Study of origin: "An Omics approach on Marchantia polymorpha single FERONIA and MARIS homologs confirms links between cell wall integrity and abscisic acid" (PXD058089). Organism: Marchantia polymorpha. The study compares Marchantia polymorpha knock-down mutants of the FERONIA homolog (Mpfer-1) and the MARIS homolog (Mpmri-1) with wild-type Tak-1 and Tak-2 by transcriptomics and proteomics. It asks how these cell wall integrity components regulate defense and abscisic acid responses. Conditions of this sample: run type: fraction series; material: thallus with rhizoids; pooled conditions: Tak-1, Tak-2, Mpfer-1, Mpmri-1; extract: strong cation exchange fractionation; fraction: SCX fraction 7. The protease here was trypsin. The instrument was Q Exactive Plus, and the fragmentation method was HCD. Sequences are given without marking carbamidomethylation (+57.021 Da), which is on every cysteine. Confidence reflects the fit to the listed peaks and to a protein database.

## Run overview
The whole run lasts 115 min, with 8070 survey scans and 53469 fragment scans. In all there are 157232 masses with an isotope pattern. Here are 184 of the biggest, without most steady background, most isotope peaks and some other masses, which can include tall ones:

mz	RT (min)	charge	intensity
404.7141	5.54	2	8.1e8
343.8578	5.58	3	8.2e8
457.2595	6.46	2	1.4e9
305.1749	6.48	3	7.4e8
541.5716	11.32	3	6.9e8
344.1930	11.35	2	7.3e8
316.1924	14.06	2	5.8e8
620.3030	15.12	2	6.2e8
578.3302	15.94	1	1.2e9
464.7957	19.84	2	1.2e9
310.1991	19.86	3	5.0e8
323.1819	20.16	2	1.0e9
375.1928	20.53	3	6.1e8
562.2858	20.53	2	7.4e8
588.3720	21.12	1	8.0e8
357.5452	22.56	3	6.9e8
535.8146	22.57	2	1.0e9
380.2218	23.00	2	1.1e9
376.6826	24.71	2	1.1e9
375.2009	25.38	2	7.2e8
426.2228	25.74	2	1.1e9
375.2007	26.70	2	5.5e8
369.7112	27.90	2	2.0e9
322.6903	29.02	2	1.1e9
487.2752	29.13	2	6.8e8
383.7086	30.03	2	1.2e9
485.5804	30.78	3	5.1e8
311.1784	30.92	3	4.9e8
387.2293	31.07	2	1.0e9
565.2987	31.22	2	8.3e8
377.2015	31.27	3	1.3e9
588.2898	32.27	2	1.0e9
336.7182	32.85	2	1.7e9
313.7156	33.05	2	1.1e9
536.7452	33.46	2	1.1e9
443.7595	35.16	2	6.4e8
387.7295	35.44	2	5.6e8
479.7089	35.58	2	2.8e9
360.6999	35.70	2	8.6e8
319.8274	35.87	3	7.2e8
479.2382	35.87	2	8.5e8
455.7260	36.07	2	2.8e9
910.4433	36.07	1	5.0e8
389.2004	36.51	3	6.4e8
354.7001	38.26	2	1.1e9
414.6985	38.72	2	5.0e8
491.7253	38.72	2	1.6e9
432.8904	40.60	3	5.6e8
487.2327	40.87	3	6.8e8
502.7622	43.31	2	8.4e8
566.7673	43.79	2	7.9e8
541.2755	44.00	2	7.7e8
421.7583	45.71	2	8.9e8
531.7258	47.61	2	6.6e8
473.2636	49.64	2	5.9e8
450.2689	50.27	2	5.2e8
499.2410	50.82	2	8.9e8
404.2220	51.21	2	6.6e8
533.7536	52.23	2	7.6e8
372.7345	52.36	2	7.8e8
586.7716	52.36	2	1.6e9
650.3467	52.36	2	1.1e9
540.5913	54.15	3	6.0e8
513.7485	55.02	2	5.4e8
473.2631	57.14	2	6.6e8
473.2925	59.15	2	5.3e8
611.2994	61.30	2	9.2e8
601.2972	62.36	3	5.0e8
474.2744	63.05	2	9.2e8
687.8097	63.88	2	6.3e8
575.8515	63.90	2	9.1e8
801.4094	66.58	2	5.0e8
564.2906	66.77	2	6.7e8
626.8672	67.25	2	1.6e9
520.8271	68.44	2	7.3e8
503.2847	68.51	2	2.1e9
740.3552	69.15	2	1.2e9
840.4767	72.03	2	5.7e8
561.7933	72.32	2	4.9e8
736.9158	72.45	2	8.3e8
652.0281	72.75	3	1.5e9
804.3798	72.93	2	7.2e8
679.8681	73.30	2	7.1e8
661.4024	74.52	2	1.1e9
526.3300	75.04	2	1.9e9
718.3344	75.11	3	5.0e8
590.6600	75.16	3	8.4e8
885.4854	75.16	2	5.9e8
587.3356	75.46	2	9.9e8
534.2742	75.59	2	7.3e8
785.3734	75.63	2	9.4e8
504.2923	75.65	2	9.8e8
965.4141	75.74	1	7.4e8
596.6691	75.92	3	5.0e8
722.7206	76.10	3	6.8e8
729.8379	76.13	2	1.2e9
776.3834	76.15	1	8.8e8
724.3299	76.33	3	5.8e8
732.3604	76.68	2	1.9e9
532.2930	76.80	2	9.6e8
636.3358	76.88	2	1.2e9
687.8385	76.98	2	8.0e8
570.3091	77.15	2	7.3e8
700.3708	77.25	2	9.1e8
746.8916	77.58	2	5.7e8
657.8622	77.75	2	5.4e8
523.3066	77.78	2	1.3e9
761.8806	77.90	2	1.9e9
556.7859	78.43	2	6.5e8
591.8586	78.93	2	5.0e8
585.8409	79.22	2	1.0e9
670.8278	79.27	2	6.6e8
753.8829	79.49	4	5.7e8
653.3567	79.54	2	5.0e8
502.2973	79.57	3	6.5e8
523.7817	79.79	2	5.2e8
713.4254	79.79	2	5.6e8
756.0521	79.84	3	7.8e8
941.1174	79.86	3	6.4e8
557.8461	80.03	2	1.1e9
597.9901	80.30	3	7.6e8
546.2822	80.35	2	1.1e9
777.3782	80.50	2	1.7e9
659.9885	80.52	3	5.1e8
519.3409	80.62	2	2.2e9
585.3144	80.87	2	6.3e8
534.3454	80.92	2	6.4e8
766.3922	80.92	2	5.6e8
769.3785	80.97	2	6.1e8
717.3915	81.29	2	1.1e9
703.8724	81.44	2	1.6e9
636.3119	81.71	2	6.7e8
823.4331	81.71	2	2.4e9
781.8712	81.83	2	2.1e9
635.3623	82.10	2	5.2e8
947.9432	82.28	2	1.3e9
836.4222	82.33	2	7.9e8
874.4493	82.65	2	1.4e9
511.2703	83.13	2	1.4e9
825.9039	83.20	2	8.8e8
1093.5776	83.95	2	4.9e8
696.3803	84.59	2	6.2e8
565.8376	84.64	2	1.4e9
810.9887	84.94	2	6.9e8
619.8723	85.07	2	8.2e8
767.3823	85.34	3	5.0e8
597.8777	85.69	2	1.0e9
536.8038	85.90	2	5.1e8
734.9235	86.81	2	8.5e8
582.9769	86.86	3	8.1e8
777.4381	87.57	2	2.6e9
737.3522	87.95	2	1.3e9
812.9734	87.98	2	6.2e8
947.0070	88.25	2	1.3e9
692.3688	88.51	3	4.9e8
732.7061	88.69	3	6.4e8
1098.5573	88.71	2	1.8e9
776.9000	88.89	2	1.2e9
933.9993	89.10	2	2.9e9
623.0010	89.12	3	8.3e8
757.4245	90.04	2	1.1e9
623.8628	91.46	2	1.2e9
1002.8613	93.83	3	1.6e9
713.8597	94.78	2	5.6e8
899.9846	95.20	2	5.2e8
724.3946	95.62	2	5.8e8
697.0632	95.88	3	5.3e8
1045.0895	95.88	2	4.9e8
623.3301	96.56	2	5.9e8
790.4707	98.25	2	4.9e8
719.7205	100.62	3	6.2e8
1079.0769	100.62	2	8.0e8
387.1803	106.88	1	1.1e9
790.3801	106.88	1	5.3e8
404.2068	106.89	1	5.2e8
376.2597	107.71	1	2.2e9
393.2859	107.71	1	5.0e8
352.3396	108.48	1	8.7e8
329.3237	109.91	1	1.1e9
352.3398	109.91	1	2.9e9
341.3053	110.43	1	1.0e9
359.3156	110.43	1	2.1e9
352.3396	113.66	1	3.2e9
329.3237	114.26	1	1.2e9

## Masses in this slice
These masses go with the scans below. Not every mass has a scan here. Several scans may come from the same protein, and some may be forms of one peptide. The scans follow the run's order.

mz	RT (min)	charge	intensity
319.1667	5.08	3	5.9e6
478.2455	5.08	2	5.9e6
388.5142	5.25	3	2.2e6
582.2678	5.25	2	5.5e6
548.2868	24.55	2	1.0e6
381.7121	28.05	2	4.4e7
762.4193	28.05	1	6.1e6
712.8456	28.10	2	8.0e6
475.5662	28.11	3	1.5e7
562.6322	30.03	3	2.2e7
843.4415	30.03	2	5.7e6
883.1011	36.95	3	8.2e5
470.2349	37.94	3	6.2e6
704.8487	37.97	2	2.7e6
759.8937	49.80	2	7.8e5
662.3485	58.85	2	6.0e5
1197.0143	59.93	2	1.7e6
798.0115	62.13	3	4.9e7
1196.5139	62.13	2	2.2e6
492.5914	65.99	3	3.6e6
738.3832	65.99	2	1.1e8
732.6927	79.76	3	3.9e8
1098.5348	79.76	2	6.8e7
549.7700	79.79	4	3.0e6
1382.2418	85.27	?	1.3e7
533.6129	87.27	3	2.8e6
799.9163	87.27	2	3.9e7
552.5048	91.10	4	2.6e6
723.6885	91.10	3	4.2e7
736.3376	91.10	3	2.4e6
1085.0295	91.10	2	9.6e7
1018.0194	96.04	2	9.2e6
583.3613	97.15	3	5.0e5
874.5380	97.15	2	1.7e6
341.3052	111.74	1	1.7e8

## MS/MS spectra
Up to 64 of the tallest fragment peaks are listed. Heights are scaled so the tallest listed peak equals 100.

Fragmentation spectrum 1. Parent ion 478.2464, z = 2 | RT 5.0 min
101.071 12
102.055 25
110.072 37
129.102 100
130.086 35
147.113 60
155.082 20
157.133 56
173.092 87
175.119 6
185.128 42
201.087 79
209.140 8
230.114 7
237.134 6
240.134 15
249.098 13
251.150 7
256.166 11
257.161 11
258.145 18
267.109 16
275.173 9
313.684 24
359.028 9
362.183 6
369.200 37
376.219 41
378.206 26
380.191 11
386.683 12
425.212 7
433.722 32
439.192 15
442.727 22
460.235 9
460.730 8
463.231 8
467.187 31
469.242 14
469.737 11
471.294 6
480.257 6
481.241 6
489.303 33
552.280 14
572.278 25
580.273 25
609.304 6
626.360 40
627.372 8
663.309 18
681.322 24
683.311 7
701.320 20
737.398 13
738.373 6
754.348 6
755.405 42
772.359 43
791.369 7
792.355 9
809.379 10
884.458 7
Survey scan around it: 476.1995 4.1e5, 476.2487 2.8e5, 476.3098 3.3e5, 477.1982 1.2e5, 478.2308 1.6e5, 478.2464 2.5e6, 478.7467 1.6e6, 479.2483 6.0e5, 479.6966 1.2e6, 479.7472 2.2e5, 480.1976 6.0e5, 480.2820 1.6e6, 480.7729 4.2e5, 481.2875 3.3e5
Peaks accounted for: y1+ +K (147.113), y2+ +Q (275.173), y3+ +T (376.219), y4+ +L (489.303), y5+ +H (626.360), y5++ (313.684), y6+ +E (755.405), y6++ (378.206), y7++ +E (442.727), b2+ +AE (201.087), b4+ +EH (467.187), b5+ +L (580.273), b6+ +T (681.322), b7+ +Q (809.379), y1-H2O+ (129.102), y1-NH3+ (130.086), y2-H2O+ (257.161), y2-NH3+ (258.145), y4-H2O+ (471.294), y6-H2O+ (737.398), y6-NH3+ (738.373), y6-H2O++ (369.200), y7-H2O++ (433.722), b6-H2O+ (663.309), b7-H2O+ (791.369), b7-NH3+ (792.355), a2+ (173.092), a4+ (439.192), a5+ (552.280), precursor-H2O++ (469.242), precursor-NH3++ (469.737), int(TQ) (230.114), int(EH-H2O) (249.098), int(HL) (251.150), int(EH) (267.109), int(EHL-H2O) (362.183), int(EHL) (380.191), int(HLTQ) (480.257), int(EHLT) (481.241), immonium Q (101.071), immonium E (102.055), immonium H (110.072)
Ranked matches: {"AEEHLTQK": "very strong, 99%"}

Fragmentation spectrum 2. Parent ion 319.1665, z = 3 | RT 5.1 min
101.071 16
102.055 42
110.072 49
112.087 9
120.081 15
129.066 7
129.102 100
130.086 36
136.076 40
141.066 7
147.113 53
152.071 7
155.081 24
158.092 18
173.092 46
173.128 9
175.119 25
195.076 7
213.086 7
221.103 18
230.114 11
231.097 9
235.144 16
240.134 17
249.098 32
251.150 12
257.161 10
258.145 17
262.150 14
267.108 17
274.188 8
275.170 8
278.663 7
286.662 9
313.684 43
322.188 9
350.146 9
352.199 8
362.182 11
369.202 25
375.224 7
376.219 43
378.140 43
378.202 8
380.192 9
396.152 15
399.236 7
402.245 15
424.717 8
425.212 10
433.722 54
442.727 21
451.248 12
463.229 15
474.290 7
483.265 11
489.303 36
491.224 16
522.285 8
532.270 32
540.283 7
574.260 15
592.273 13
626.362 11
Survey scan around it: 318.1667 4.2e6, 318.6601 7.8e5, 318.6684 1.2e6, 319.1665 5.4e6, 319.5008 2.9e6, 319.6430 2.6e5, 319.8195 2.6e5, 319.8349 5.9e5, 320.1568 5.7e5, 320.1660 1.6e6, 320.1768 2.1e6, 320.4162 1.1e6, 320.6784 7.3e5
Same neutral mass as scan 1, at another charge and at about the same time. Shared peaks include that scan's y1+, y2+, y3+, y4+, y5+, y5++, y6++ and y7++.
Peaks accounted for: y1+ +K (147.113), y2+ +Q (275.170), y3+ +T (376.219), y4+ +L (489.303), y5+ +H (626.362), y5++ (313.684), y6++ +E (378.202), y7++ +E (442.727), y1-H2O+ (129.102), y1-NH3+ (130.086), y2-H2O+ (257.161), y2-NH3+ (258.145), y6-H2O++ (369.202), y7-H2O++ (433.722), a2+ (173.092), int(HLT) (352.199), int(EHL-H2O) (362.182), int(EEH-H2O) (378.140), int(EHL) (380.192), int(EEH) (396.152), immonium Q (101.071), immonium E (102.055), immonium H (110.072)
Ranked matches: {"AEEHLTQK": "very strong, 99%"}

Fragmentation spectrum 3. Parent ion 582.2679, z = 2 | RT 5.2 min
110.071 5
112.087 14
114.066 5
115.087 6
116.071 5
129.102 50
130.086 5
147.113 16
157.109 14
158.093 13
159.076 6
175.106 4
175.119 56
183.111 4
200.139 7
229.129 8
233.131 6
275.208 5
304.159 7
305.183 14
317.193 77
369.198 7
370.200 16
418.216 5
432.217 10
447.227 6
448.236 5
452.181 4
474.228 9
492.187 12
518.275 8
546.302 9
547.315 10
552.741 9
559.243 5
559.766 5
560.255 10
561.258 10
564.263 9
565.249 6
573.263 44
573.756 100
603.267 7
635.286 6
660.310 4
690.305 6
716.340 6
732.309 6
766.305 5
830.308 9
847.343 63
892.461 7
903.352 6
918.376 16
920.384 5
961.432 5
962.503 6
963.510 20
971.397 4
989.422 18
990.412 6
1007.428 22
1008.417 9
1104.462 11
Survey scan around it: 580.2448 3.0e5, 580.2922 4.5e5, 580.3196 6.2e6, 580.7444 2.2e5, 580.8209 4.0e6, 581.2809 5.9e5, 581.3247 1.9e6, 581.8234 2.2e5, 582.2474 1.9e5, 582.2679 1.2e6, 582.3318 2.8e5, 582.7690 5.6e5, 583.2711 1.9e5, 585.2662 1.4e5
Peaks accounted for: y1+ +R (175.119), y3+ +AA (317.193), y4+ +D (432.217), y5+ +E (561.258), y6+ +E (690.305), y8+ +TE (920.384), y9+ +S (1007.428), b4+ (474.228), b5+ +E (603.267), b6+ +E (732.309), b7+ +D (847.343), b8+ +A (918.376), b9+ +A (989.422), y1-H2O+ (157.109), y1-NH3+ (158.093), y2-NH3+ (229.129), y8-NH3+ (903.352), y8-NH3++ (452.181), y9-NH3+ (990.412), b7-NH3+ (830.308), b9-H2O+ (971.397), precursor-H2O++ (573.263), precursor-NH3++ (573.756), immonium R-NH3 (112.087)
Ranked matches: {"RSTEEEDAAR": "very strong, 99%"}

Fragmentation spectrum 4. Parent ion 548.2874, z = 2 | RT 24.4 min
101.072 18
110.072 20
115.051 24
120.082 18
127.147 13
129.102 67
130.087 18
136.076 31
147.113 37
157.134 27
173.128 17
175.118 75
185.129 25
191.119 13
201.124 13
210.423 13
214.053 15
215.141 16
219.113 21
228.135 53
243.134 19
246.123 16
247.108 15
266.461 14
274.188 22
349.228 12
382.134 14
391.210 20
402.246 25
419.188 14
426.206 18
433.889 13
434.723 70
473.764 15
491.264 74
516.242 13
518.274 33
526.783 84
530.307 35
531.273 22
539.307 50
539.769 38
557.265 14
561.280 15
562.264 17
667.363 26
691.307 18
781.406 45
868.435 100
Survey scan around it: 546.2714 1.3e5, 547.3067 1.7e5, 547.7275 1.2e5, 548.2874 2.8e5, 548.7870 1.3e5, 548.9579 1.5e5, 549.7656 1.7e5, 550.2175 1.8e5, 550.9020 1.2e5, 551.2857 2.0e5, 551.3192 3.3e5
Peaks accounted for: none
Ranked matches: unidentified

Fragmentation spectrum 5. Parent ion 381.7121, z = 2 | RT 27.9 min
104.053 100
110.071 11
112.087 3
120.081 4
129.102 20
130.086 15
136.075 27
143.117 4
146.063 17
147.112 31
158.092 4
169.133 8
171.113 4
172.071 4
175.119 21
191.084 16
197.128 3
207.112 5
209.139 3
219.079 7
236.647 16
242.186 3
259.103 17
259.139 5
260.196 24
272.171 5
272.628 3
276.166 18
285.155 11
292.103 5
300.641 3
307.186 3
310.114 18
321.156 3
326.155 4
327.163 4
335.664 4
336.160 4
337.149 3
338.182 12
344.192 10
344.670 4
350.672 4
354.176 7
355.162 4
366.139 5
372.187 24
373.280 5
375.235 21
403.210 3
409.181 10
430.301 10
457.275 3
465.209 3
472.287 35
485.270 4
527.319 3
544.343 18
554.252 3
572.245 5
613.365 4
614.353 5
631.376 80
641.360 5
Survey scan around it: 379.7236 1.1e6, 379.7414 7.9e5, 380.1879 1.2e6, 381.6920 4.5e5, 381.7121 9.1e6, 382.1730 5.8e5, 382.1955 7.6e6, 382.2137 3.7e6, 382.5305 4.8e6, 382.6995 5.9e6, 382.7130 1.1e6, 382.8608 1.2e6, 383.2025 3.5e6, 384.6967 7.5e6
Peaks accounted for: y1+ +K (147.112), y2+ +I (260.196), y3+ +L (373.280), y4+ +G (430.301), y5+ +N (544.343), y6+ +S (631.376), b2+ +MS (219.079), y1-H2O+ (129.102), y1-NH3+ (130.086), y2-H2O+ (242.186), y5-NH3+ (527.319), y6-H2O+ (613.365), y6-NH3+ (614.353), y6-H2O++ (307.186), a2+ (191.084), int(GL-CO) (143.117), int(GL) (171.113), int(NG) (172.071), int(SNG) (259.103), int(NGL) (285.155), int(SNGL) (372.187), immonium M (104.053)
Ranked matches: {"MSNGLIK": "very strong, 99%"}

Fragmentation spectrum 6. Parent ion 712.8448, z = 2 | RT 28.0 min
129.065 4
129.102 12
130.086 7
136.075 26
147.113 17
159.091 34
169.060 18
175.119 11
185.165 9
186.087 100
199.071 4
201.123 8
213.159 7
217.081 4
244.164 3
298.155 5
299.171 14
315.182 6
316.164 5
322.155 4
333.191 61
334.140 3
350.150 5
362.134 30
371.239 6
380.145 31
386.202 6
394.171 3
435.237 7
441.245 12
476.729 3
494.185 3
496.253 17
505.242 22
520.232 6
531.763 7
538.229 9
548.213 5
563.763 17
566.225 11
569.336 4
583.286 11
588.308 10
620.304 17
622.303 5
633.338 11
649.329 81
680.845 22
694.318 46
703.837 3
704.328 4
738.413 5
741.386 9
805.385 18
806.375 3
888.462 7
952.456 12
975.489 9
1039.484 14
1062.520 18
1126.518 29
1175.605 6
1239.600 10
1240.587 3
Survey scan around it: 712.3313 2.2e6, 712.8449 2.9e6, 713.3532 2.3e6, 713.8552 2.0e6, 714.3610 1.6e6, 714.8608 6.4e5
Peaks accounted for: y1+ +K (147.113), y5+ (505.242), y6+ +K (633.338), y8+ +GD (805.385), y9+ +F (952.456), y9++ (476.729), y10+ +S (1039.484), y11+ +S (1126.518), y11++ (563.763), y12+ +I (1239.600), b2+ +GQ (186.087), b3+ +I (299.171), b4+ +S (386.202), b6+ +SF (620.304), y1-H2O+ (129.102), y1-NH3+ (130.086), y3-NH3+ (334.140), y5-CH4SO+ (441.245), y6-CH4SO+ (569.336), y8-CH4SO+ (741.386), y9-CH4SO+ (888.462), y10-CH4SO+ (975.489), y11-CH4SO+ (1062.520), y11-CH4SO++ (531.763), y12-CH4SO+ (1175.605), b2-NH3+ (169.060), precursor-CH4SO++ (680.845), precursor-H2O++ (703.837), precursor-NH3++ (704.328)
Ranked matches: {"GQISSFGDKPGGM[Oxidation]K": "very strong, 99%"}

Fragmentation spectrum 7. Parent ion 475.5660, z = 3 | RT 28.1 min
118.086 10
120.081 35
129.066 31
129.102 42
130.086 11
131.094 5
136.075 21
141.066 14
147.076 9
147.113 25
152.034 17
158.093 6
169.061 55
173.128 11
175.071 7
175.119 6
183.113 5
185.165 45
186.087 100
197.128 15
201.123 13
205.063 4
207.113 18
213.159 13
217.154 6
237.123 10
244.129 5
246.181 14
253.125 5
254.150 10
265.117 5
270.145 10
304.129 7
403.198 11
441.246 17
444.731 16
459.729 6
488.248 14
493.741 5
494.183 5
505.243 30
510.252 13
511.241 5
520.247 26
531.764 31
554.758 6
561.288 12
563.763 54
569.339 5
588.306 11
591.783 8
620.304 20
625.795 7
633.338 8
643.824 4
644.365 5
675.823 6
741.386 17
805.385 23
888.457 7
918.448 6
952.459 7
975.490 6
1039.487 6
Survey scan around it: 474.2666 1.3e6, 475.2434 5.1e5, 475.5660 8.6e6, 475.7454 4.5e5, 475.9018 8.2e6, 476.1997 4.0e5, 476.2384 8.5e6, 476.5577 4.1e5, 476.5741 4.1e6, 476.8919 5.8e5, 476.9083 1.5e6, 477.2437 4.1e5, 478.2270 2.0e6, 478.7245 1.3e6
The same neutral mass as scan 6, at another charge and at about the same time. Recurring here: that scan's b6+, y1+, y5+, y6+, y8+, y9+, y10+ and y11++.
Peaks accounted for: y1+ +K (147.113), y5+ (505.243), y5++ (253.125), y6+ +K (633.338), y8+ +GD (805.385), y8++ (403.198), y9+ +F (952.459), y10+ +S (1039.487), y10++ (520.247), y11++ +S (563.763), b2+ +GQ (186.087), b6+ (620.304), y1-H2O+ (129.102), y1-NH3+ (130.086), y5-CH4SO+ (441.246), y6-CH4SO+ (569.339), y8-CH4SO+ (741.386), y9-CH4SO+ (888.457), y10-CH4SO+ (975.490), y10-CH4SO++ (488.248), y10-H2O++ (511.241), y11-CH4SO++ (531.764), y11-H2O++ (554.758), y13-NH3++ (675.823), b2-NH3+ (169.061), a2+ (158.093), int(SS-CO) (147.076), int(IS-CO) (173.128), int(SS) (175.071), int(IS-H2O) (183.113), int(IS) (201.123), int(GM[Oxidation]) (205.063), int(DK) (244.129), immonium F (120.081)
Ranked matches: {"GQISSFGDKPGGM[Oxidation]K": "very strong, 99%"}

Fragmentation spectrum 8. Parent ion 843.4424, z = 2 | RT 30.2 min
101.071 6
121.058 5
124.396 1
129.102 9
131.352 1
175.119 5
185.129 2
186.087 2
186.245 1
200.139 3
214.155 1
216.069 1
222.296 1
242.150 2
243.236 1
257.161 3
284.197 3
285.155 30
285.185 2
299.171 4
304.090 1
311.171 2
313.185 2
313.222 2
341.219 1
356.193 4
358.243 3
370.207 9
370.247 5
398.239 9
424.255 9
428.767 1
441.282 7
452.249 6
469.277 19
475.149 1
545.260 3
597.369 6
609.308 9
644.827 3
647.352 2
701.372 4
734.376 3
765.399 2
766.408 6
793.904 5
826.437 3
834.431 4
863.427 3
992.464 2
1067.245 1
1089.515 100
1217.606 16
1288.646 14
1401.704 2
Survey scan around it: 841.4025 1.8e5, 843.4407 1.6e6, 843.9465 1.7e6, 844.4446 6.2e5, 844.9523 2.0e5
Peaks accounted for: y1+ +R (175.119), y6+ (647.352), y7+ +S (734.376), y8+ +E (863.427), y9+ +E (992.464), y10+ +P (1089.515), y10++ (545.260), y11+ +K (1217.606), y11++ (609.308), y12+ +A (1288.646), y12++ (644.827), y13++ +L (701.372), y14++ +Q (765.399), y15++ +G (793.904), b3+ +VGQ (285.155), b4+ +L (398.239), b5+ +A (469.277), b6+ +K (597.369), b5-NH3+ (452.249), a2+ (129.102), a3+ (257.161), a4+ (370.247), a5+ (441.282), precursor-H2O++ (834.431), int(LA) (185.129), int(GQ) (186.087), int(AK) (200.139), int(QL-CO) (214.155), int(QL) (242.150), int(GQL) (299.171), int(QLA) (313.185), int(LAK) (313.222), int(GQLA) (370.207), immonium Q (101.071)
Ranked matches: {"VGQLAKPEESSGQTVR": "very strong, 99%"}

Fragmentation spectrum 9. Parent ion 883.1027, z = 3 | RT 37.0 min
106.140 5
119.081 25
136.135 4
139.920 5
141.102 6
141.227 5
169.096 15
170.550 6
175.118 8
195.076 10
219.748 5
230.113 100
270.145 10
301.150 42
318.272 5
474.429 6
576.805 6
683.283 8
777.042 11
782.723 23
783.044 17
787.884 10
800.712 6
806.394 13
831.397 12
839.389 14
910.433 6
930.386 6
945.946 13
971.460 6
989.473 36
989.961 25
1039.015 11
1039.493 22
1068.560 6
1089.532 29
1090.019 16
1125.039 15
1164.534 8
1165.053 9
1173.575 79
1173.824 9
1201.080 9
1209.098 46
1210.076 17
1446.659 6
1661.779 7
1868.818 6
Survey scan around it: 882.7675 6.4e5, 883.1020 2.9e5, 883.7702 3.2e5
Peaks accounted for: y15++ (787.884), y16+ +S (1661.779), y16++ (831.397), y18++ +TQ (945.946), y19++ +S (989.473), y20++ +V (1039.015), y21++ +T (1089.532), y22++ +A (1125.039), y23++ +P (1173.575), y23+++ (782.723), y24++ +A (1209.098), y24+++ (806.394), b2+ +TQ (230.113), b3+ +A (301.150), b24++ (1201.080), y23-NH3++ (1165.053), b21-H2O++ (1039.493), int(AP-CO) (141.102), int(AP) (169.096), int(PAT) (270.145)
Ranked matches: {"TQAPATVSTQSGAQQQGSNRPMSSVK with an M+1 precursor": "strong, 90%"}

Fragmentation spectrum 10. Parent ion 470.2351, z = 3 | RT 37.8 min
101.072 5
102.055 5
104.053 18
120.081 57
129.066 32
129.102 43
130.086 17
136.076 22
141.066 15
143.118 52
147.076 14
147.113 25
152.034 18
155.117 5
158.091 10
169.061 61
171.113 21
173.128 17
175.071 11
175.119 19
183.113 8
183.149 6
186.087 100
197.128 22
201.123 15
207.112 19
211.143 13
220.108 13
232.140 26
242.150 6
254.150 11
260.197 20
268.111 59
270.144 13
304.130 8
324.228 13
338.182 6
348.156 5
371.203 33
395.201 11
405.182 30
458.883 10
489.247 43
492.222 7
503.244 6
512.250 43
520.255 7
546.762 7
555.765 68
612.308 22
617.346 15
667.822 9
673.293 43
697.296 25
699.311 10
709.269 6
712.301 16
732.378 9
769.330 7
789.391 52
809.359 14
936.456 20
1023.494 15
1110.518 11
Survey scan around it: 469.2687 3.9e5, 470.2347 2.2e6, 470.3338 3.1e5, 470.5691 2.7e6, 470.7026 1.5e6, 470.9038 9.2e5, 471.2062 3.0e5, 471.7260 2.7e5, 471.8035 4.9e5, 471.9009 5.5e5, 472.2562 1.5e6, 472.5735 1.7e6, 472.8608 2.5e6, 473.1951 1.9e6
Against scan 6, this peptide measures about 15.99 Da lighter. Shared peaks include scan 6's b2+ and y1+. Moved by the same mass: scan 6's y5+ to 489.247, y6+ to 617.346, y8+ to 789.391, y9+ to 936.456, y10+ to 1023.494.
Peaks accounted for: y1+ +K (147.113), y5+ (489.247), y6+ +K (617.346), y7+ +D (732.378), y8+ +G (789.391), y8++ (395.201), y9+ +F (936.456), y10+ +S (1023.494), y10++ (512.250), y11+ +S (1110.518), y11++ (555.765), y12++ +I (612.308), b2+ +GQ (186.087), y1-H2O+ (129.102), y1-NH3+ (130.086), y10-H2O++ (503.244), y11-H2O++ (546.762), y13-NH3++ (667.822), b2-NH3+ (169.061), a2+ (158.091), int(SS-CO) (147.076), int(IS-CO) (173.128), int(SS) (175.071), int(IS-H2O) (183.113), int(IS) (201.123), int(QI) (242.150), immonium Q (101.072), immonium M (104.053), immonium F (120.081)
Ranked matches: {"GQISSFGDKPGGMK": "very strong, 99%"}

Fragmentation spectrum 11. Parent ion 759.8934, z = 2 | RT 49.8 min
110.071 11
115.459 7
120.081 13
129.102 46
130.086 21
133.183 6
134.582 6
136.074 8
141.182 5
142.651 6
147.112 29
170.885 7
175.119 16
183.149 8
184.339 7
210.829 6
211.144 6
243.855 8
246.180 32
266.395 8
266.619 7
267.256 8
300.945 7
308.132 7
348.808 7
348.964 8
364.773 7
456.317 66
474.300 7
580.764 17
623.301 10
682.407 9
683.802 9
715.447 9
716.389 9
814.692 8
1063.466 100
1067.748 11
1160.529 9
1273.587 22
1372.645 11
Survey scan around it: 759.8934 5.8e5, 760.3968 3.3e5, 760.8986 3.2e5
Peaks accounted for: y1+ +K (147.112), y2+ +V (246.180), y4+ +PI (456.317), b9+ (1063.466), b10+ +P (1160.529), b10++ (580.764), y1-H2O+ (129.102), y1-NH3+ (130.086), int(PI-CO) (183.149), int(PI) (211.144), immonium F (120.081)
Ranked matches: {"VTEGRFEEDPIVK": "moderate, 80%"}

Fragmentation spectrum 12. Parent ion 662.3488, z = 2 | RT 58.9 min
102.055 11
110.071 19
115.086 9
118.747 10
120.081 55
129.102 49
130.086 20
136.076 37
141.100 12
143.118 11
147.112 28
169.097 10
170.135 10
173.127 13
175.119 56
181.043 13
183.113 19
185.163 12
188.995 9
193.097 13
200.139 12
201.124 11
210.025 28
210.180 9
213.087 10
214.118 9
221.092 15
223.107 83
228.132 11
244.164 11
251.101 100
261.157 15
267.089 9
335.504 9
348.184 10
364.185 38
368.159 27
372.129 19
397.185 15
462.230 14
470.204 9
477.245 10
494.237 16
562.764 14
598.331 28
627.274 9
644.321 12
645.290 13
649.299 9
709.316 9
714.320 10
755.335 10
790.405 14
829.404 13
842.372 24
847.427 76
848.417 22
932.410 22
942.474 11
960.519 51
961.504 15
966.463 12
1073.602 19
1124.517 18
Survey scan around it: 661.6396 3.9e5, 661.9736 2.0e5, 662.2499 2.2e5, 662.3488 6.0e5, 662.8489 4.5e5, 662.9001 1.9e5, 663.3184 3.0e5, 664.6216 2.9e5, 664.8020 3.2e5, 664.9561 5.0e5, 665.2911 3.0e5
Peaks accounted for: y1+ +K (147.112), y2+ +N (261.157), y3+ +S (348.184), y4+ +N (462.230), y7+ +TNL (790.405), y8+ +G (847.427), y9+ +L (960.519), y10+ +I (1073.602), b2+ +SY (251.101), b3+ +I (364.185), y1-H2O+ (129.102), y1-NH3+ (130.086), y8-H2O+ (829.404), a2+ (223.107), immonium Y (136.076)
Ranked matches: {"SYILGTNLNSNK": "very strong, 99%"}

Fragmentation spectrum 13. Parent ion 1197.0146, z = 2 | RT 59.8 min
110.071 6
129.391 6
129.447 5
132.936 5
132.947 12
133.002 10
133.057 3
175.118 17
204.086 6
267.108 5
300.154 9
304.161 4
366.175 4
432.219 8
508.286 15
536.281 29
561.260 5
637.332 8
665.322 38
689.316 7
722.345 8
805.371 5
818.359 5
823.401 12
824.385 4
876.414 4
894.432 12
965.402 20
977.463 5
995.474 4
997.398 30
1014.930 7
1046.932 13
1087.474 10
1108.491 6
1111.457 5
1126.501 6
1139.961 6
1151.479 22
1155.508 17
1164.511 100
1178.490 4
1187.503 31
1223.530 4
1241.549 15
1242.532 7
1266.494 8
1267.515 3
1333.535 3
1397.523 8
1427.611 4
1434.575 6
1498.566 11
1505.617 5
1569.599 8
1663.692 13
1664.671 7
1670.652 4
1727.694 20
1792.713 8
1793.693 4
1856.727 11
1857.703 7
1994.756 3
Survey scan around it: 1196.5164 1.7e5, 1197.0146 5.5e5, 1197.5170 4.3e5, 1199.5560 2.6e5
Peaks accounted for: y1+ +R (175.118), y2+ +E (304.161), y3+ +Q (432.219), y4+ +E (561.260), y5+ +Q (689.316), y6+ +E (818.359), y7+ +M[Oxidation] (965.402), y8+ +W (1151.479), y9+ +D (1266.494), y10+ +M (1397.523), y11+ +T (1498.566), y12+ +A (1569.599), y13+ +T (1670.652), y14+ +G (1727.694), y15+ +E (1856.727), y16++ +H (997.398), y17++ +V (1046.932), y18++ +E (1111.457), y19++ +G (1139.961), b3+ +IGE (300.154), b5+ +VH (536.281), b6+ +E (665.322), b7+ +G (722.345), b8+ +T (823.401), b9+ +A (894.432), b10+ +T (995.474), b11+ +M (1126.501), b12+ +D (1241.549), b13+ +W (1427.611), y8-CH4SO+ (1087.474), y10-CH4SO+ (1333.535), y12-CH4SO+ (1505.617), y14-CH4SO+ (1663.692), y17-CH4SO++ (1014.930), b8-H2O+ (805.371), b9-H2O+ (876.414), b10-H2O+ (977.463), b11-H2O+ (1108.491), b12-H2O+ (1223.530), a5+ (508.286), a6+ (637.332), precursor-CH4SO++ (1164.511), precursor-H2O++ (1187.503), int(HE) (267.108), int(EVH) (366.175), immonium H (110.071)
Ranked matches: {"IGEVHEGTATMDWM[Oxidation]EQEQER with an M+1 precursor": "very strong, 98%"}

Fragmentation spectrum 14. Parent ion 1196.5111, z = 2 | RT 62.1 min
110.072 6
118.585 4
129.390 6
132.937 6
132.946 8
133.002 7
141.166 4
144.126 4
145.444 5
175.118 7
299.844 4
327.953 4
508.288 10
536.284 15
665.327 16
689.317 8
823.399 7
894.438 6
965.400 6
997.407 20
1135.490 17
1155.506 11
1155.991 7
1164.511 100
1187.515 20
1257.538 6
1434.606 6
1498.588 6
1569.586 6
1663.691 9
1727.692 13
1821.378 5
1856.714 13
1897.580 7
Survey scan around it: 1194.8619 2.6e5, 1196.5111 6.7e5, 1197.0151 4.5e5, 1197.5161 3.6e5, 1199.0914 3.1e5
Peaks accounted for: y1+ +R (175.118), y5+ (689.317), y8+ +WME (1135.490), y11+ +TM[Oxidation]D (1498.588), y14+ +GTA (1727.692), y15+ +E (1856.714), y16++ +H (997.407), b5+ (536.284), b6+ +E (665.327), b8+ +GT (823.399), b9+ +A (894.438), b12+ +TM[Oxidation]D (1257.538), y14-CH4SO+ (1663.691), y16-CH4SO++ (965.400), a5+ (508.288), precursor-CH4SO++ (1164.511), precursor-H2O++ (1187.515), immonium H (110.072)
Ranked matches: {"IGEVHEGTATM[Oxidation]DWMEQEQER": "strong, 90%"}

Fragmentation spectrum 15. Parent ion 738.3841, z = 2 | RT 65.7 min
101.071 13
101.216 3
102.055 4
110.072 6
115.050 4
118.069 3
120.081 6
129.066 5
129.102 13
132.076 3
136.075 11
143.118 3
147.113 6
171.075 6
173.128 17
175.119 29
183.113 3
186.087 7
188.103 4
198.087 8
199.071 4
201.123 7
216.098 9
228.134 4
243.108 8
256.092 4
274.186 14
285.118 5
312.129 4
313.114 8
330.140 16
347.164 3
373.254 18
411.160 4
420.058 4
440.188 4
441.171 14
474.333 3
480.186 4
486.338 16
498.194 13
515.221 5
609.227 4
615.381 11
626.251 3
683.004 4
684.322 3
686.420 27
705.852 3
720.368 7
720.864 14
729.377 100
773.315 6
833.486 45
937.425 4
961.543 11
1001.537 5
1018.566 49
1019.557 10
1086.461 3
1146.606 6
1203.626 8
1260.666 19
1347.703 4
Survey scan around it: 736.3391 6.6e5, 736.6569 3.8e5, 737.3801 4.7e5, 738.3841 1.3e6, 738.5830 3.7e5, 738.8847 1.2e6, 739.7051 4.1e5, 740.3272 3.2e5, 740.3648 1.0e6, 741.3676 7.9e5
Peaks accounted for: y1+ +R (175.119), y2+ +V (274.186), y3+ +V (373.254), y4+ +I (486.338), y5+ +E (615.381), y6+ +A (686.420), y7+ +F (833.486), y8+ +Q (961.543), y9+ +G (1018.566), y12+ +GGQ (1260.666), y13+ +S (1347.703), b2+ +QS (216.098), b4+ +GG (330.140), b6+ +QG (515.221), y9-NH3+ (1001.537), b2-H2O+ (198.087), b2-NH3+ (199.071), b3-NH3+ (256.092), b4-H2O+ (312.129), b4-NH3+ (313.114), b5-H2O+ (440.188), b5-NH3+ (441.171), b6-NH3+ (498.194), b7-NH3+ (626.251), b8-NH3+ (773.315), a1+ (101.071), a2+ (188.103), precursor-H2O++ (729.377), int(GG) (115.050), int(GQ) (186.087), int(GGQ) (243.108), immonium E (102.055), immonium F (120.081)
Ranked matches: {"QSGGQGQFAEIVVR": "very strong, 99%"}

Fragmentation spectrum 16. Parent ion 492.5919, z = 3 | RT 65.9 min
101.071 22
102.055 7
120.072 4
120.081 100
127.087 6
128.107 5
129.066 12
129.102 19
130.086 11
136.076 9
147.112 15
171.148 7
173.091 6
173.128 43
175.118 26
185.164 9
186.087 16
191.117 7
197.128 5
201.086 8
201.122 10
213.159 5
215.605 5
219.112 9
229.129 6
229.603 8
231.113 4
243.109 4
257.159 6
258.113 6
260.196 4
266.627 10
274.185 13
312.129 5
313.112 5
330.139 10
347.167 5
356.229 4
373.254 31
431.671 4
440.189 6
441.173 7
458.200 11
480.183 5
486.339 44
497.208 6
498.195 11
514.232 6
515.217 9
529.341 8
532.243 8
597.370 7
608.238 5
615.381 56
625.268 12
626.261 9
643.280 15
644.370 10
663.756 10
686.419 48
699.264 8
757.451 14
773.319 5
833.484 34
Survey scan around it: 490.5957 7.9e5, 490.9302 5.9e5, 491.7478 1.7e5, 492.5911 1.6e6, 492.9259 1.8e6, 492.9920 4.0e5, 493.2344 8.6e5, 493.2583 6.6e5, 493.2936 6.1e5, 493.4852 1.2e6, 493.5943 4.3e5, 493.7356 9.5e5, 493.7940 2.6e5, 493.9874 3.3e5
Same neutral mass as scan 15, at another charge and at about the same time. Recurring here: scan 15's b6+, y1+, y2+, y3+, y4+, y5+, y6+ and y7+.
Peaks accounted for: y1+ +R (175.118), y2+ +V (274.185), y3+ +V (373.254), y4+ +I (486.339), y5+ +E (615.381), y6+ +A (686.419), y7+ +F (833.484), b4+ (330.139), b5+ +Q (458.200), b6+ +G (515.217), b7+ +Q (643.280), y2-NH3+ (257.159), y3-NH3+ (356.229), y5-H2O+ (597.370), b4-H2O+ (312.129), b4-NH3+ (313.112), b5-H2O+ (440.189), b5-NH3+ (441.173), b6-H2O+ (497.208), b6-NH3+ (498.195), b7-H2O+ (625.268), b7-NH3+ (626.261), b8-NH3+ (773.319), a1+ (101.071), int(AE-CO) (173.091), int(IV-CO) (185.164), int(GQ) (186.087), int(FA-CO) (191.117), int(AE) (201.086), int(IV) (213.159), int(FA) (219.112), int(GGQ) (243.109), immonium E (102.055), immonium F (120.081)
Ranked matches: {"QSGGQGQFAEIVVR": "very strong, 99%"}

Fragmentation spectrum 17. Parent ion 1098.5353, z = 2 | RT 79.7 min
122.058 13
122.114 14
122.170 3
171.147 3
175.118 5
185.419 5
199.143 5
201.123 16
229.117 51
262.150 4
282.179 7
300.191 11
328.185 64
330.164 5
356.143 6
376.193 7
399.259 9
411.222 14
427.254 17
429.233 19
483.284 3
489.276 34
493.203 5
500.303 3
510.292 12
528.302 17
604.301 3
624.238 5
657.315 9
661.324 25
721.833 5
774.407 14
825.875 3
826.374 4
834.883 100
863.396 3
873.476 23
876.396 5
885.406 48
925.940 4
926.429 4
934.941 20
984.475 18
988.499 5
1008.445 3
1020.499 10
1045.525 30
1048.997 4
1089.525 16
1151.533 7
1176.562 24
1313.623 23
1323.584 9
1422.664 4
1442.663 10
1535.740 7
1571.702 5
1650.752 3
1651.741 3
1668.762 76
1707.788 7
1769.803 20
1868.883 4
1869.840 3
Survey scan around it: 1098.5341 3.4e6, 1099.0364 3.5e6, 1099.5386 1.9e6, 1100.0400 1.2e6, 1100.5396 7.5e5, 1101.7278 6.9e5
Peaks accounted for: y1+ +R (175.118), y2+ +S (262.150), y3+ +N (376.193), y4+ +L (489.276), y5+ +D (604.301), y6+ +G (661.324), y7+ +I (774.407), y8+ +V (873.476), y9+ +D (988.499), y10+ +G (1045.525), y11+ +M (1176.562), y12+ +H (1313.623), y12++ (657.315), y13+ +E (1442.663), y13++ (721.833), y14+ +E (1571.702), y15+ +P (1668.762), y15++ (834.883), y16+ +T (1769.803), y16++ (885.406), y17+ +V (1868.883), y17++ (934.941), y18++ +V (984.475), y19++ +E (1048.997), b2+ +VE (229.117), b3+ +V (328.185), b4+ +V (427.254), b5+ +T (528.302), b9+ (1020.499), b10+ +M (1151.533), b12+ +GD (1323.584), b13+ +V (1422.664), b14+ +I (1535.740), b16+ +GD (1707.788), y15-H2O+ (1650.752), y15-NH3+ (1651.741), y15-H2O++ (825.875), y15-NH3++ (826.374), y16-H2O++ (876.396), y17-H2O++ (925.940), y17-NH3++ (926.429), b5-H2O+ (510.292), a2+ (201.123), a3+ (300.191), a4+ (399.259), a5+ (500.303), precursor-H2O++ (1089.525), int(VV-CO) (171.147), int(VV) (199.143), int(PEE) (356.143), int(EVVT) (429.233), int(PEEH) (493.203), int(PEEHM) (624.238)
Ranked matches: {"VEVVTPEEHMGDVIGDLNSR": "very strong, 99%"}

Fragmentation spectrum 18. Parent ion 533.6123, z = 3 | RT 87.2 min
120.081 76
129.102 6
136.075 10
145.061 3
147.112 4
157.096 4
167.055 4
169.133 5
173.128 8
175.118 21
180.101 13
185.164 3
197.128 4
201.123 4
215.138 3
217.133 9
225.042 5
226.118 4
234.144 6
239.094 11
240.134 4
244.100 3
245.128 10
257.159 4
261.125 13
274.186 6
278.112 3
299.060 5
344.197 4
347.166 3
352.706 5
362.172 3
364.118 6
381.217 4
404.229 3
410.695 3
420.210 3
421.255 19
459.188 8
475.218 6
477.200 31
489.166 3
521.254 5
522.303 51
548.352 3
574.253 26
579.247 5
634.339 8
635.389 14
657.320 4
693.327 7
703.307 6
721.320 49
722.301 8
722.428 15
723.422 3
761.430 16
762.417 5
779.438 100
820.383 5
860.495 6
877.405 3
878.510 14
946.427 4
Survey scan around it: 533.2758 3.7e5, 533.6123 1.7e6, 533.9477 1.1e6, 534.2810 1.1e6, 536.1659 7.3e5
Peaks accounted for: y1+ +R (175.118), y2+ +V (274.186), y3+ +F (421.255), y4+ +T (522.303), y5+ +L (635.389), y7+ +GS (779.438), y8+ +V (878.510), b2+ +IM[Oxidation] (261.125), b3+ +T (362.172), b4+ +D (477.200), b5+ +P (574.253), b6+ +F (721.320), b7+ +V (820.383), b8+ +G (877.405), y2-NH3+ (257.159), y3-NH3+ (404.229), y6-H2O++ (352.706), y7-H2O+ (761.430), y7-NH3+ (762.417), y7-H2O++ (381.217), y8-H2O+ (860.495), b2-CH4SO+ (197.128), b4-H2O+ (459.188), b6-CH4SO+ (657.320), b6-H2O+ (703.307), b9-H2O+ (946.427), a6+ (693.327), int(VG-CO) (129.102), int(GS) (145.061), int(VG) (157.096), int(SL-CO) (173.128), int(SL) (201.123), int(LT) (215.138), int(PF-CO) (217.133), int(PF) (245.128), int(PFV) (344.197), int(M[Oxidation]TD) (364.118), immonium F (120.081)
Ranked matches: {"IM[Oxidation]TDPFVGSLTFVR": "very strong, 99%"}

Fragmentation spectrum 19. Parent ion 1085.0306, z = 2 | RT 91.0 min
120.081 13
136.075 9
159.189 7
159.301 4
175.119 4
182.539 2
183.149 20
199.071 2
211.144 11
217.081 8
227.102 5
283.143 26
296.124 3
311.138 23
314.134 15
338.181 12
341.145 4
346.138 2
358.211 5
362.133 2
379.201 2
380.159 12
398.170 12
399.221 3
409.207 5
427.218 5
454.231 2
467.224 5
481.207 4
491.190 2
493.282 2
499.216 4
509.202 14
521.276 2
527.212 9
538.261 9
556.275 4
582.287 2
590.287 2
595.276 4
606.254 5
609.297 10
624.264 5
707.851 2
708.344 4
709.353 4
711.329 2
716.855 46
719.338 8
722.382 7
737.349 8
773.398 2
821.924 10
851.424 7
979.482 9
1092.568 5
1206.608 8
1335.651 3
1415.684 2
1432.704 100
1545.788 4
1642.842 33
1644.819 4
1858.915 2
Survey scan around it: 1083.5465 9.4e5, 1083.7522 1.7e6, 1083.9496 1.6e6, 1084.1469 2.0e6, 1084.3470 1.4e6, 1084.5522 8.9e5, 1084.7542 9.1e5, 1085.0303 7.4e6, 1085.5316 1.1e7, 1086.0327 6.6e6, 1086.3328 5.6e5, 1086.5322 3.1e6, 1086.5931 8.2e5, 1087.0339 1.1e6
Peaks accounted for: y1+ +R (175.119), y2+ +Y (338.181), y3+ +E (467.224), y4+ +A (538.261), y5+ +A (609.297), y6+ +L (722.382), y7+ +E (851.424), y8+ +Q (979.482), y9+ +L (1092.568), y10+ +N (1206.608), y11+ +E (1335.651), y12+ +P (1432.704), y12++ (716.855), y13+ +I (1545.788), y13++ (773.398), y14+ +P (1642.842), y14++ (821.924), y16+ +SE (1858.915), b2+ +FY (311.138), b3+ +S (398.170), b4+ +E (527.212), b5+ +P (624.264), b6+ +I (737.349), y12-NH3+ (1415.684), y12-H2O++ (707.851), y12-NH3++ (708.344), b3-H2O+ (380.159), b4-H2O+ (509.202), b5-H2O+ (606.254), b6-H2O+ (719.338), a2+ (283.143), a4+ (499.216), a6+ (709.353), int(PI-CO) (183.149), int(SE-H2O) (199.071), int(PI) (211.144), int(SE) (217.081), int(EP) (227.102), int(SEP-H2O) (296.124), int(SEP) (314.134), int(PEN) (341.145), int(SEPI) (427.218), int(IPEN) (454.231), int(PENLQ) (582.287), int(PENLQE) (711.329), immonium F (120.081), immonium Y (136.075)
Ranked matches: {"FYSEPIPENLQELAAEYR": "very strong, 99%"}

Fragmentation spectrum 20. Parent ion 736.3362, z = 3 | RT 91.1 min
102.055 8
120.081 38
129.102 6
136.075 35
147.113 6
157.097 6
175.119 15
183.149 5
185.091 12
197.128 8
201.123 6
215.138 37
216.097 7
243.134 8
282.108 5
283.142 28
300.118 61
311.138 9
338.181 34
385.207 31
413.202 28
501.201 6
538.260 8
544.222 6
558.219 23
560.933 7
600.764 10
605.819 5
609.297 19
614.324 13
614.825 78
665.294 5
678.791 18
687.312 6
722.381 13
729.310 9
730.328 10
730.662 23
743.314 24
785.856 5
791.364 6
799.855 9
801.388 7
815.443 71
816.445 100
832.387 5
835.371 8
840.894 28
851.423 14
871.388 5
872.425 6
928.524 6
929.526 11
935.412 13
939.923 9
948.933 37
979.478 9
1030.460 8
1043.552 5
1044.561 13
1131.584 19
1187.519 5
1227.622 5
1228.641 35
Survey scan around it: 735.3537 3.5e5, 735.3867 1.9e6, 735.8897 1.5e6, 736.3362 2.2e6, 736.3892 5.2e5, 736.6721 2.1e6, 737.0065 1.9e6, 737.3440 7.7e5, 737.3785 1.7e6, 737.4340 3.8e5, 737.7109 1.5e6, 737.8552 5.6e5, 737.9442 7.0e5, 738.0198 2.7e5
Relative to scan 19, the neutral mass is about 37.94 Da heavier. Recurring here: that scan's b2+, y1+, y2+, y4+, y5+, y6+, y7+ and y8+. Shifted by that mass, divided by the ion's charge: scan 19's y14++ to 840.894.
Peaks accounted for: y1+ +R (175.119), y2+ +Y (338.181), y4+ +AE (538.260), y5+ +A (609.297), y6+ +L (722.381), y7+ +E (851.423), y8+ +Q (979.478), y14++ (840.894), y16++ +SE (948.933), y17++ +Y (1030.460), y17+++ (687.312), b2+ +FY (311.138), y11-NH3++ (678.791), y14-NH3++ (832.387), y16-H2O++ (939.923), a2+ (283.142), precursor-H2O+++ (730.328), precursor-NH3+++ (730.662), int(ELAA) (385.207), immonium E (102.055), immonium F (120.081), immonium Y (136.075)
Ranked matches: {"FYSEPIPENLQELAAEYR and a calcium ion in place of two protons (+37.947 Da), position not fixed by the fragments": "strong, 90%"}

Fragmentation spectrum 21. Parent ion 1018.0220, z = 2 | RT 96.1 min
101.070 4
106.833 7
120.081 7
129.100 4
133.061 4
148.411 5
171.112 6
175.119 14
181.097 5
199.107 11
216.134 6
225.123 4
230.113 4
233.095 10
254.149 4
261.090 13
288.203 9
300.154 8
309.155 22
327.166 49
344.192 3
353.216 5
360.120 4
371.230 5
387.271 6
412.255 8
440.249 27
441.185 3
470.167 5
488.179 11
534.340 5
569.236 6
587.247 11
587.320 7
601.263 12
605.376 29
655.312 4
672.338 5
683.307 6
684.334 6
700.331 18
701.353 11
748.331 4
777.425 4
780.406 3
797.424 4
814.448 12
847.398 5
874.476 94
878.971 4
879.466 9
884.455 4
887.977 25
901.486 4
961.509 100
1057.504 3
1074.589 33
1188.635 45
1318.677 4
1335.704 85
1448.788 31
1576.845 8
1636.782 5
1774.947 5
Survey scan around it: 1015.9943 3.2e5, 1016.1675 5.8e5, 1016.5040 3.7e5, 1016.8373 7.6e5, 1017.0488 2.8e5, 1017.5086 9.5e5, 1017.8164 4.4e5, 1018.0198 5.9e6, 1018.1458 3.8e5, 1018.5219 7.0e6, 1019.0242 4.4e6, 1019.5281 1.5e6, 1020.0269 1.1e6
Peaks accounted for: none
Ranked matches: no reliable match

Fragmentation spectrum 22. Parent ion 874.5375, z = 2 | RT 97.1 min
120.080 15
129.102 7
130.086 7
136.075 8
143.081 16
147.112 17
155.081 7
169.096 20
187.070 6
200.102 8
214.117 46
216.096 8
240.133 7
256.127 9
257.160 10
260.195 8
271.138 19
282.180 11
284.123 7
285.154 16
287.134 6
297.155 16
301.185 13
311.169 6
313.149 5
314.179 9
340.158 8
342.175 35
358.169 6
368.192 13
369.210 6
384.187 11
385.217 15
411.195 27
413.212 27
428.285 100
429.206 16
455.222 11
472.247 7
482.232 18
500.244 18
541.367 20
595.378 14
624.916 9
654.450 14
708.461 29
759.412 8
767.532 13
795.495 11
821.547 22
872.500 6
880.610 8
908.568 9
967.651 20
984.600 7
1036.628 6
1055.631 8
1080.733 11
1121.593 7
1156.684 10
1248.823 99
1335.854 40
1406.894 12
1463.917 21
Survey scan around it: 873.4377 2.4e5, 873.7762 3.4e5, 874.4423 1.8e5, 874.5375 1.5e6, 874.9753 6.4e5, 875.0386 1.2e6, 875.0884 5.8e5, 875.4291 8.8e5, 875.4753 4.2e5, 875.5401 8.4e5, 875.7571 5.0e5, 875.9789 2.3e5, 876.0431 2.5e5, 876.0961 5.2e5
Peaks accounted for: y1+ +K (147.112), y2+ +L (260.195), y4+ +PA (428.285), y5+ +I (541.367), y6+ +L (654.450), y7+ +L (767.532), y8+ +L (880.610), y9+ +S (967.651), y10+ +L (1080.733), y12+ +PA (1248.823), y12++ (624.916), y13+ +S (1335.854), y14+ +A (1406.894), y15+ +G (1463.917), b2+ +AA (143.081), b3+ +A (214.117), b4+ +A (285.154), b5+ +G (342.175), b6+ +A (413.212), b7+ +S (500.244), y1-H2O+ (129.102), y1-NH3+ (130.086), b7-H2O+ (482.232), a4+ (257.160), a5+ (314.179), a6+ (385.217), a7+ (472.247), int(PA) (169.096), int(AAG) (200.102), int(GAS) (216.096), int(ASP) (256.127), int(AAAG) (271.138), int(PAL) (282.180), int(AGAS) (287.134), int(GASP) (313.149), int(SPAL) (369.210), int(PALSLL) (595.378)
Ranked matches: {"AAAAGASPALSLLLIPALK": "very strong, 99%"}

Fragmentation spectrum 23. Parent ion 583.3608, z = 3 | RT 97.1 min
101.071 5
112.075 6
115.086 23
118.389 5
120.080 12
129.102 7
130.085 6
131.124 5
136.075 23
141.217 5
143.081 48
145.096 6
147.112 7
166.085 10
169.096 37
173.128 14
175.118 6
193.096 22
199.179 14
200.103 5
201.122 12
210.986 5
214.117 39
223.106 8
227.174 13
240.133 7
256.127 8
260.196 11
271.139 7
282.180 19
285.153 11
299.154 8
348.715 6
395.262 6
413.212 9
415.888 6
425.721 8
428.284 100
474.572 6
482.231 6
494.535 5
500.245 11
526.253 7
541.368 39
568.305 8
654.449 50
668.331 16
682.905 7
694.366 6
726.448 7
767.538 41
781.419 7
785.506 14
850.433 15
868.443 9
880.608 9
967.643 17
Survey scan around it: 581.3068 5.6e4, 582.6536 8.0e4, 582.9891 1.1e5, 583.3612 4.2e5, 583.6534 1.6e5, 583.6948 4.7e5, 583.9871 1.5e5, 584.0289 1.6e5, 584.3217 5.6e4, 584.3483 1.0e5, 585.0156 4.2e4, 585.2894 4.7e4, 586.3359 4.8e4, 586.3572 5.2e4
Same neutral mass as scan 22, in a different charge state and at about the same time. Recurring here: scan 22's y1+, y2+, y4+, y5+, y6+, y7+, y8+ and y9+.
Peaks accounted for: y1+ +K (147.112), y2+ +L (260.196), y4+ +PA (428.284), y5+ +I (541.368), y6+ +L (654.449), y7+ +L (767.538), y8+ +L (880.608), y9+ +S (967.643), b2+ +AA (143.081), b3+ +A (214.117), b4+ +A (285.153), b6+ +GA (413.212), b7+ +S (500.245), b9+ +PA (668.331), b10+ +L (781.419), b11+ +S (868.443), y1-H2O+ (129.102), y1-NH3+ (130.085), b7-H2O+ (482.231), b11-H2O+ (850.433), a2+ (115.086), int(PA) (169.096), int(LS-CO) (173.128), int(LL-CO) (199.179), int(AAG) (200.103), int(LS) (201.122), int(LL) (227.174), int(ASP) (256.127), int(AAAG) (271.139), int(PAL) (282.180), int(LIPA) (395.262)
Ranked matches: {"AAAAGASPALSLLLIPALK": "very strong, 99%"}

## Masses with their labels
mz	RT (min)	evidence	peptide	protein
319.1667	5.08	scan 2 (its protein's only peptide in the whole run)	AEEHLTQK	Endoplasmic reticulum vesicle transporter C-terminal domain-containing protein (A0A176W3S6) (rests on one peptide)
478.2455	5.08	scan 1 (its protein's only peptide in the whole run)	AEEHLTQK	Endoplasmic reticulum vesicle transporter C-terminal domain-containing protein (A0A176W3S6) (rests on one peptide)
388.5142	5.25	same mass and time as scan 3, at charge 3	RSTEEEDAAR	non-specific serine/threonine protein kinase (A0A176WQP5)
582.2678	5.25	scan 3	RSTEEEDAAR	non-specific serine/threonine protein kinase (A0A176WQP5)
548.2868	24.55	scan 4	unassigned	-
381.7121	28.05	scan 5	MSNGLIK	Elongation factor G, chloroplastic (A0A176W5Y1)
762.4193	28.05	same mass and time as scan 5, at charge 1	MSNGLIK	Elongation factor G, chloroplastic (A0A176W5Y1)
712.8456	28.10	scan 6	GQISSFGDKPGGM[Oxidation]K	Elongation factor G, chloroplastic (A0A176W5Y1)
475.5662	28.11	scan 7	GQISSFGDKPGGM[Oxidation]K	Elongation factor G, chloroplastic (A0A176W5Y1)
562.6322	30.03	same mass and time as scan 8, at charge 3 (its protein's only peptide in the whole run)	VGQLAKPEESSGQTVR	Cytochrome b5 heme-binding domain-containing protein (A0A176VZI5) (rests on one peptide)
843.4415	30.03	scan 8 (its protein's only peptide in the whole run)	VGQLAKPEESSGQTVR	Cytochrome b5 heme-binding domain-containing protein (A0A176VZI5) (rests on one peptide)
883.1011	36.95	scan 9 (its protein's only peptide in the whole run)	TQAPATVSTQSGAQQQGSNRPMSSVK with an M+1 precursor	histone acetyltransferase (A0A176W5V0) (rests on one peptide)
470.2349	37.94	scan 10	GQISSFGDKPGGMK	Elongation factor G, chloroplastic (A0A176W5Y1)
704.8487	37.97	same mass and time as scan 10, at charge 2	GQISSFGDKPGGMK	Elongation factor G, chloroplastic (A0A176W5Y1)
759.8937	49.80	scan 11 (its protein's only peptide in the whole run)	VTEGRFEEDPIVK (uncertain)	Uncharacterized protein (A0AAF6BGE6), if the peptide is right (rests on one peptide)
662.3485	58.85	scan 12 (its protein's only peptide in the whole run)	SYILGTNLNSNK	RPS13 (rests on one peptide)
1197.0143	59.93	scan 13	IGEVHEGTATMDWM[Oxidation]EQEQER with an M+1 precursor	Elongation factor G, chloroplastic (A0A176W5Y1)
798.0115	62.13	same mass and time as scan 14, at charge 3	IGEVHEGTATM[Oxidation]DWMEQEQER	Elongation factor G, chloroplastic (A0A176W5Y1)
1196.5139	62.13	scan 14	IGEVHEGTATM[Oxidation]DWMEQEQER	Elongation factor G, chloroplastic (A0A176W5Y1)
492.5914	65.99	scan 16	QSGGQGQFAEIVVR	Elongation factor G, chloroplastic (A0A176W5Y1)
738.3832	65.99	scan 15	QSGGQGQFAEIVVR	Elongation factor G, chloroplastic (A0A176W5Y1)
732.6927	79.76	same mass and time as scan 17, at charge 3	VEVVTPEEHMGDVIGDLNSR	Elongation factor G, chloroplastic (A0A176W5Y1)
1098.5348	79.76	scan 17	VEVVTPEEHMGDVIGDLNSR	Elongation factor G, chloroplastic (A0A176W5Y1)
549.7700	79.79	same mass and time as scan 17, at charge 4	VEVVTPEEHMGDVIGDLNSR	Elongation factor G, chloroplastic (A0A176W5Y1)
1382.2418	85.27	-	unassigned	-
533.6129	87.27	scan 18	IM[Oxidation]TDPFVGSLTFVR	Elongation factor G, chloroplastic (A0A176W5Y1)
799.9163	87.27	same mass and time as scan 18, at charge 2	IM[Oxidation]TDPFVGSLTFVR	Elongation factor G, chloroplastic (A0A176W5Y1)
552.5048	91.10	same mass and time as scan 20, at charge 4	FYSEPIPENLQELAAEYR and a calcium ion in place of two protons (+37.947 Da), position not fixed by the fragments	Elongation factor G, chloroplastic (A0A176W5Y1)
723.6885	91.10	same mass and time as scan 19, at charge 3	FYSEPIPENLQELAAEYR	Elongation factor G, chloroplastic (A0A176W5Y1)
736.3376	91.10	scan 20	FYSEPIPENLQELAAEYR and a calcium ion in place of two protons (+37.947 Da), position not fixed by the fragments	Elongation factor G, chloroplastic (A0A176W5Y1)
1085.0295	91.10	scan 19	FYSEPIPENLQELAAEYR	Elongation factor G, chloroplastic (A0A176W5Y1)
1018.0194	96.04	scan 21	unassigned	-
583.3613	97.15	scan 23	AAAAGASPALSLLLIPALK	non-specific serine/threonine protein kinase (A0A176WQP5)
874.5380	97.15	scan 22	AAAAGASPALSLLLIPALK	non-specific serine/threonine protein kinase (A0A176WQP5)
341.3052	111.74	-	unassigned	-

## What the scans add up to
- Scans 3, 22 and 23: 2 peptides of non-specific serine/threonine protein kinase (AXG93_2587s1440, A0A176WQP5). These scans cover residues 671-699 of its 828 residues.
- Scans 5, 6, 7, 10, 13, 14, 15, 16, 17, 18, 19 and 20: 7 peptides of Elongation factor G, chloroplastic (AXG93_4577s1040, A0A176W5Y1). These scans cover residues 132-151, 287-304, 409-422, 516-522, 592-605, 700-719 and 721-734 of its 790 residues.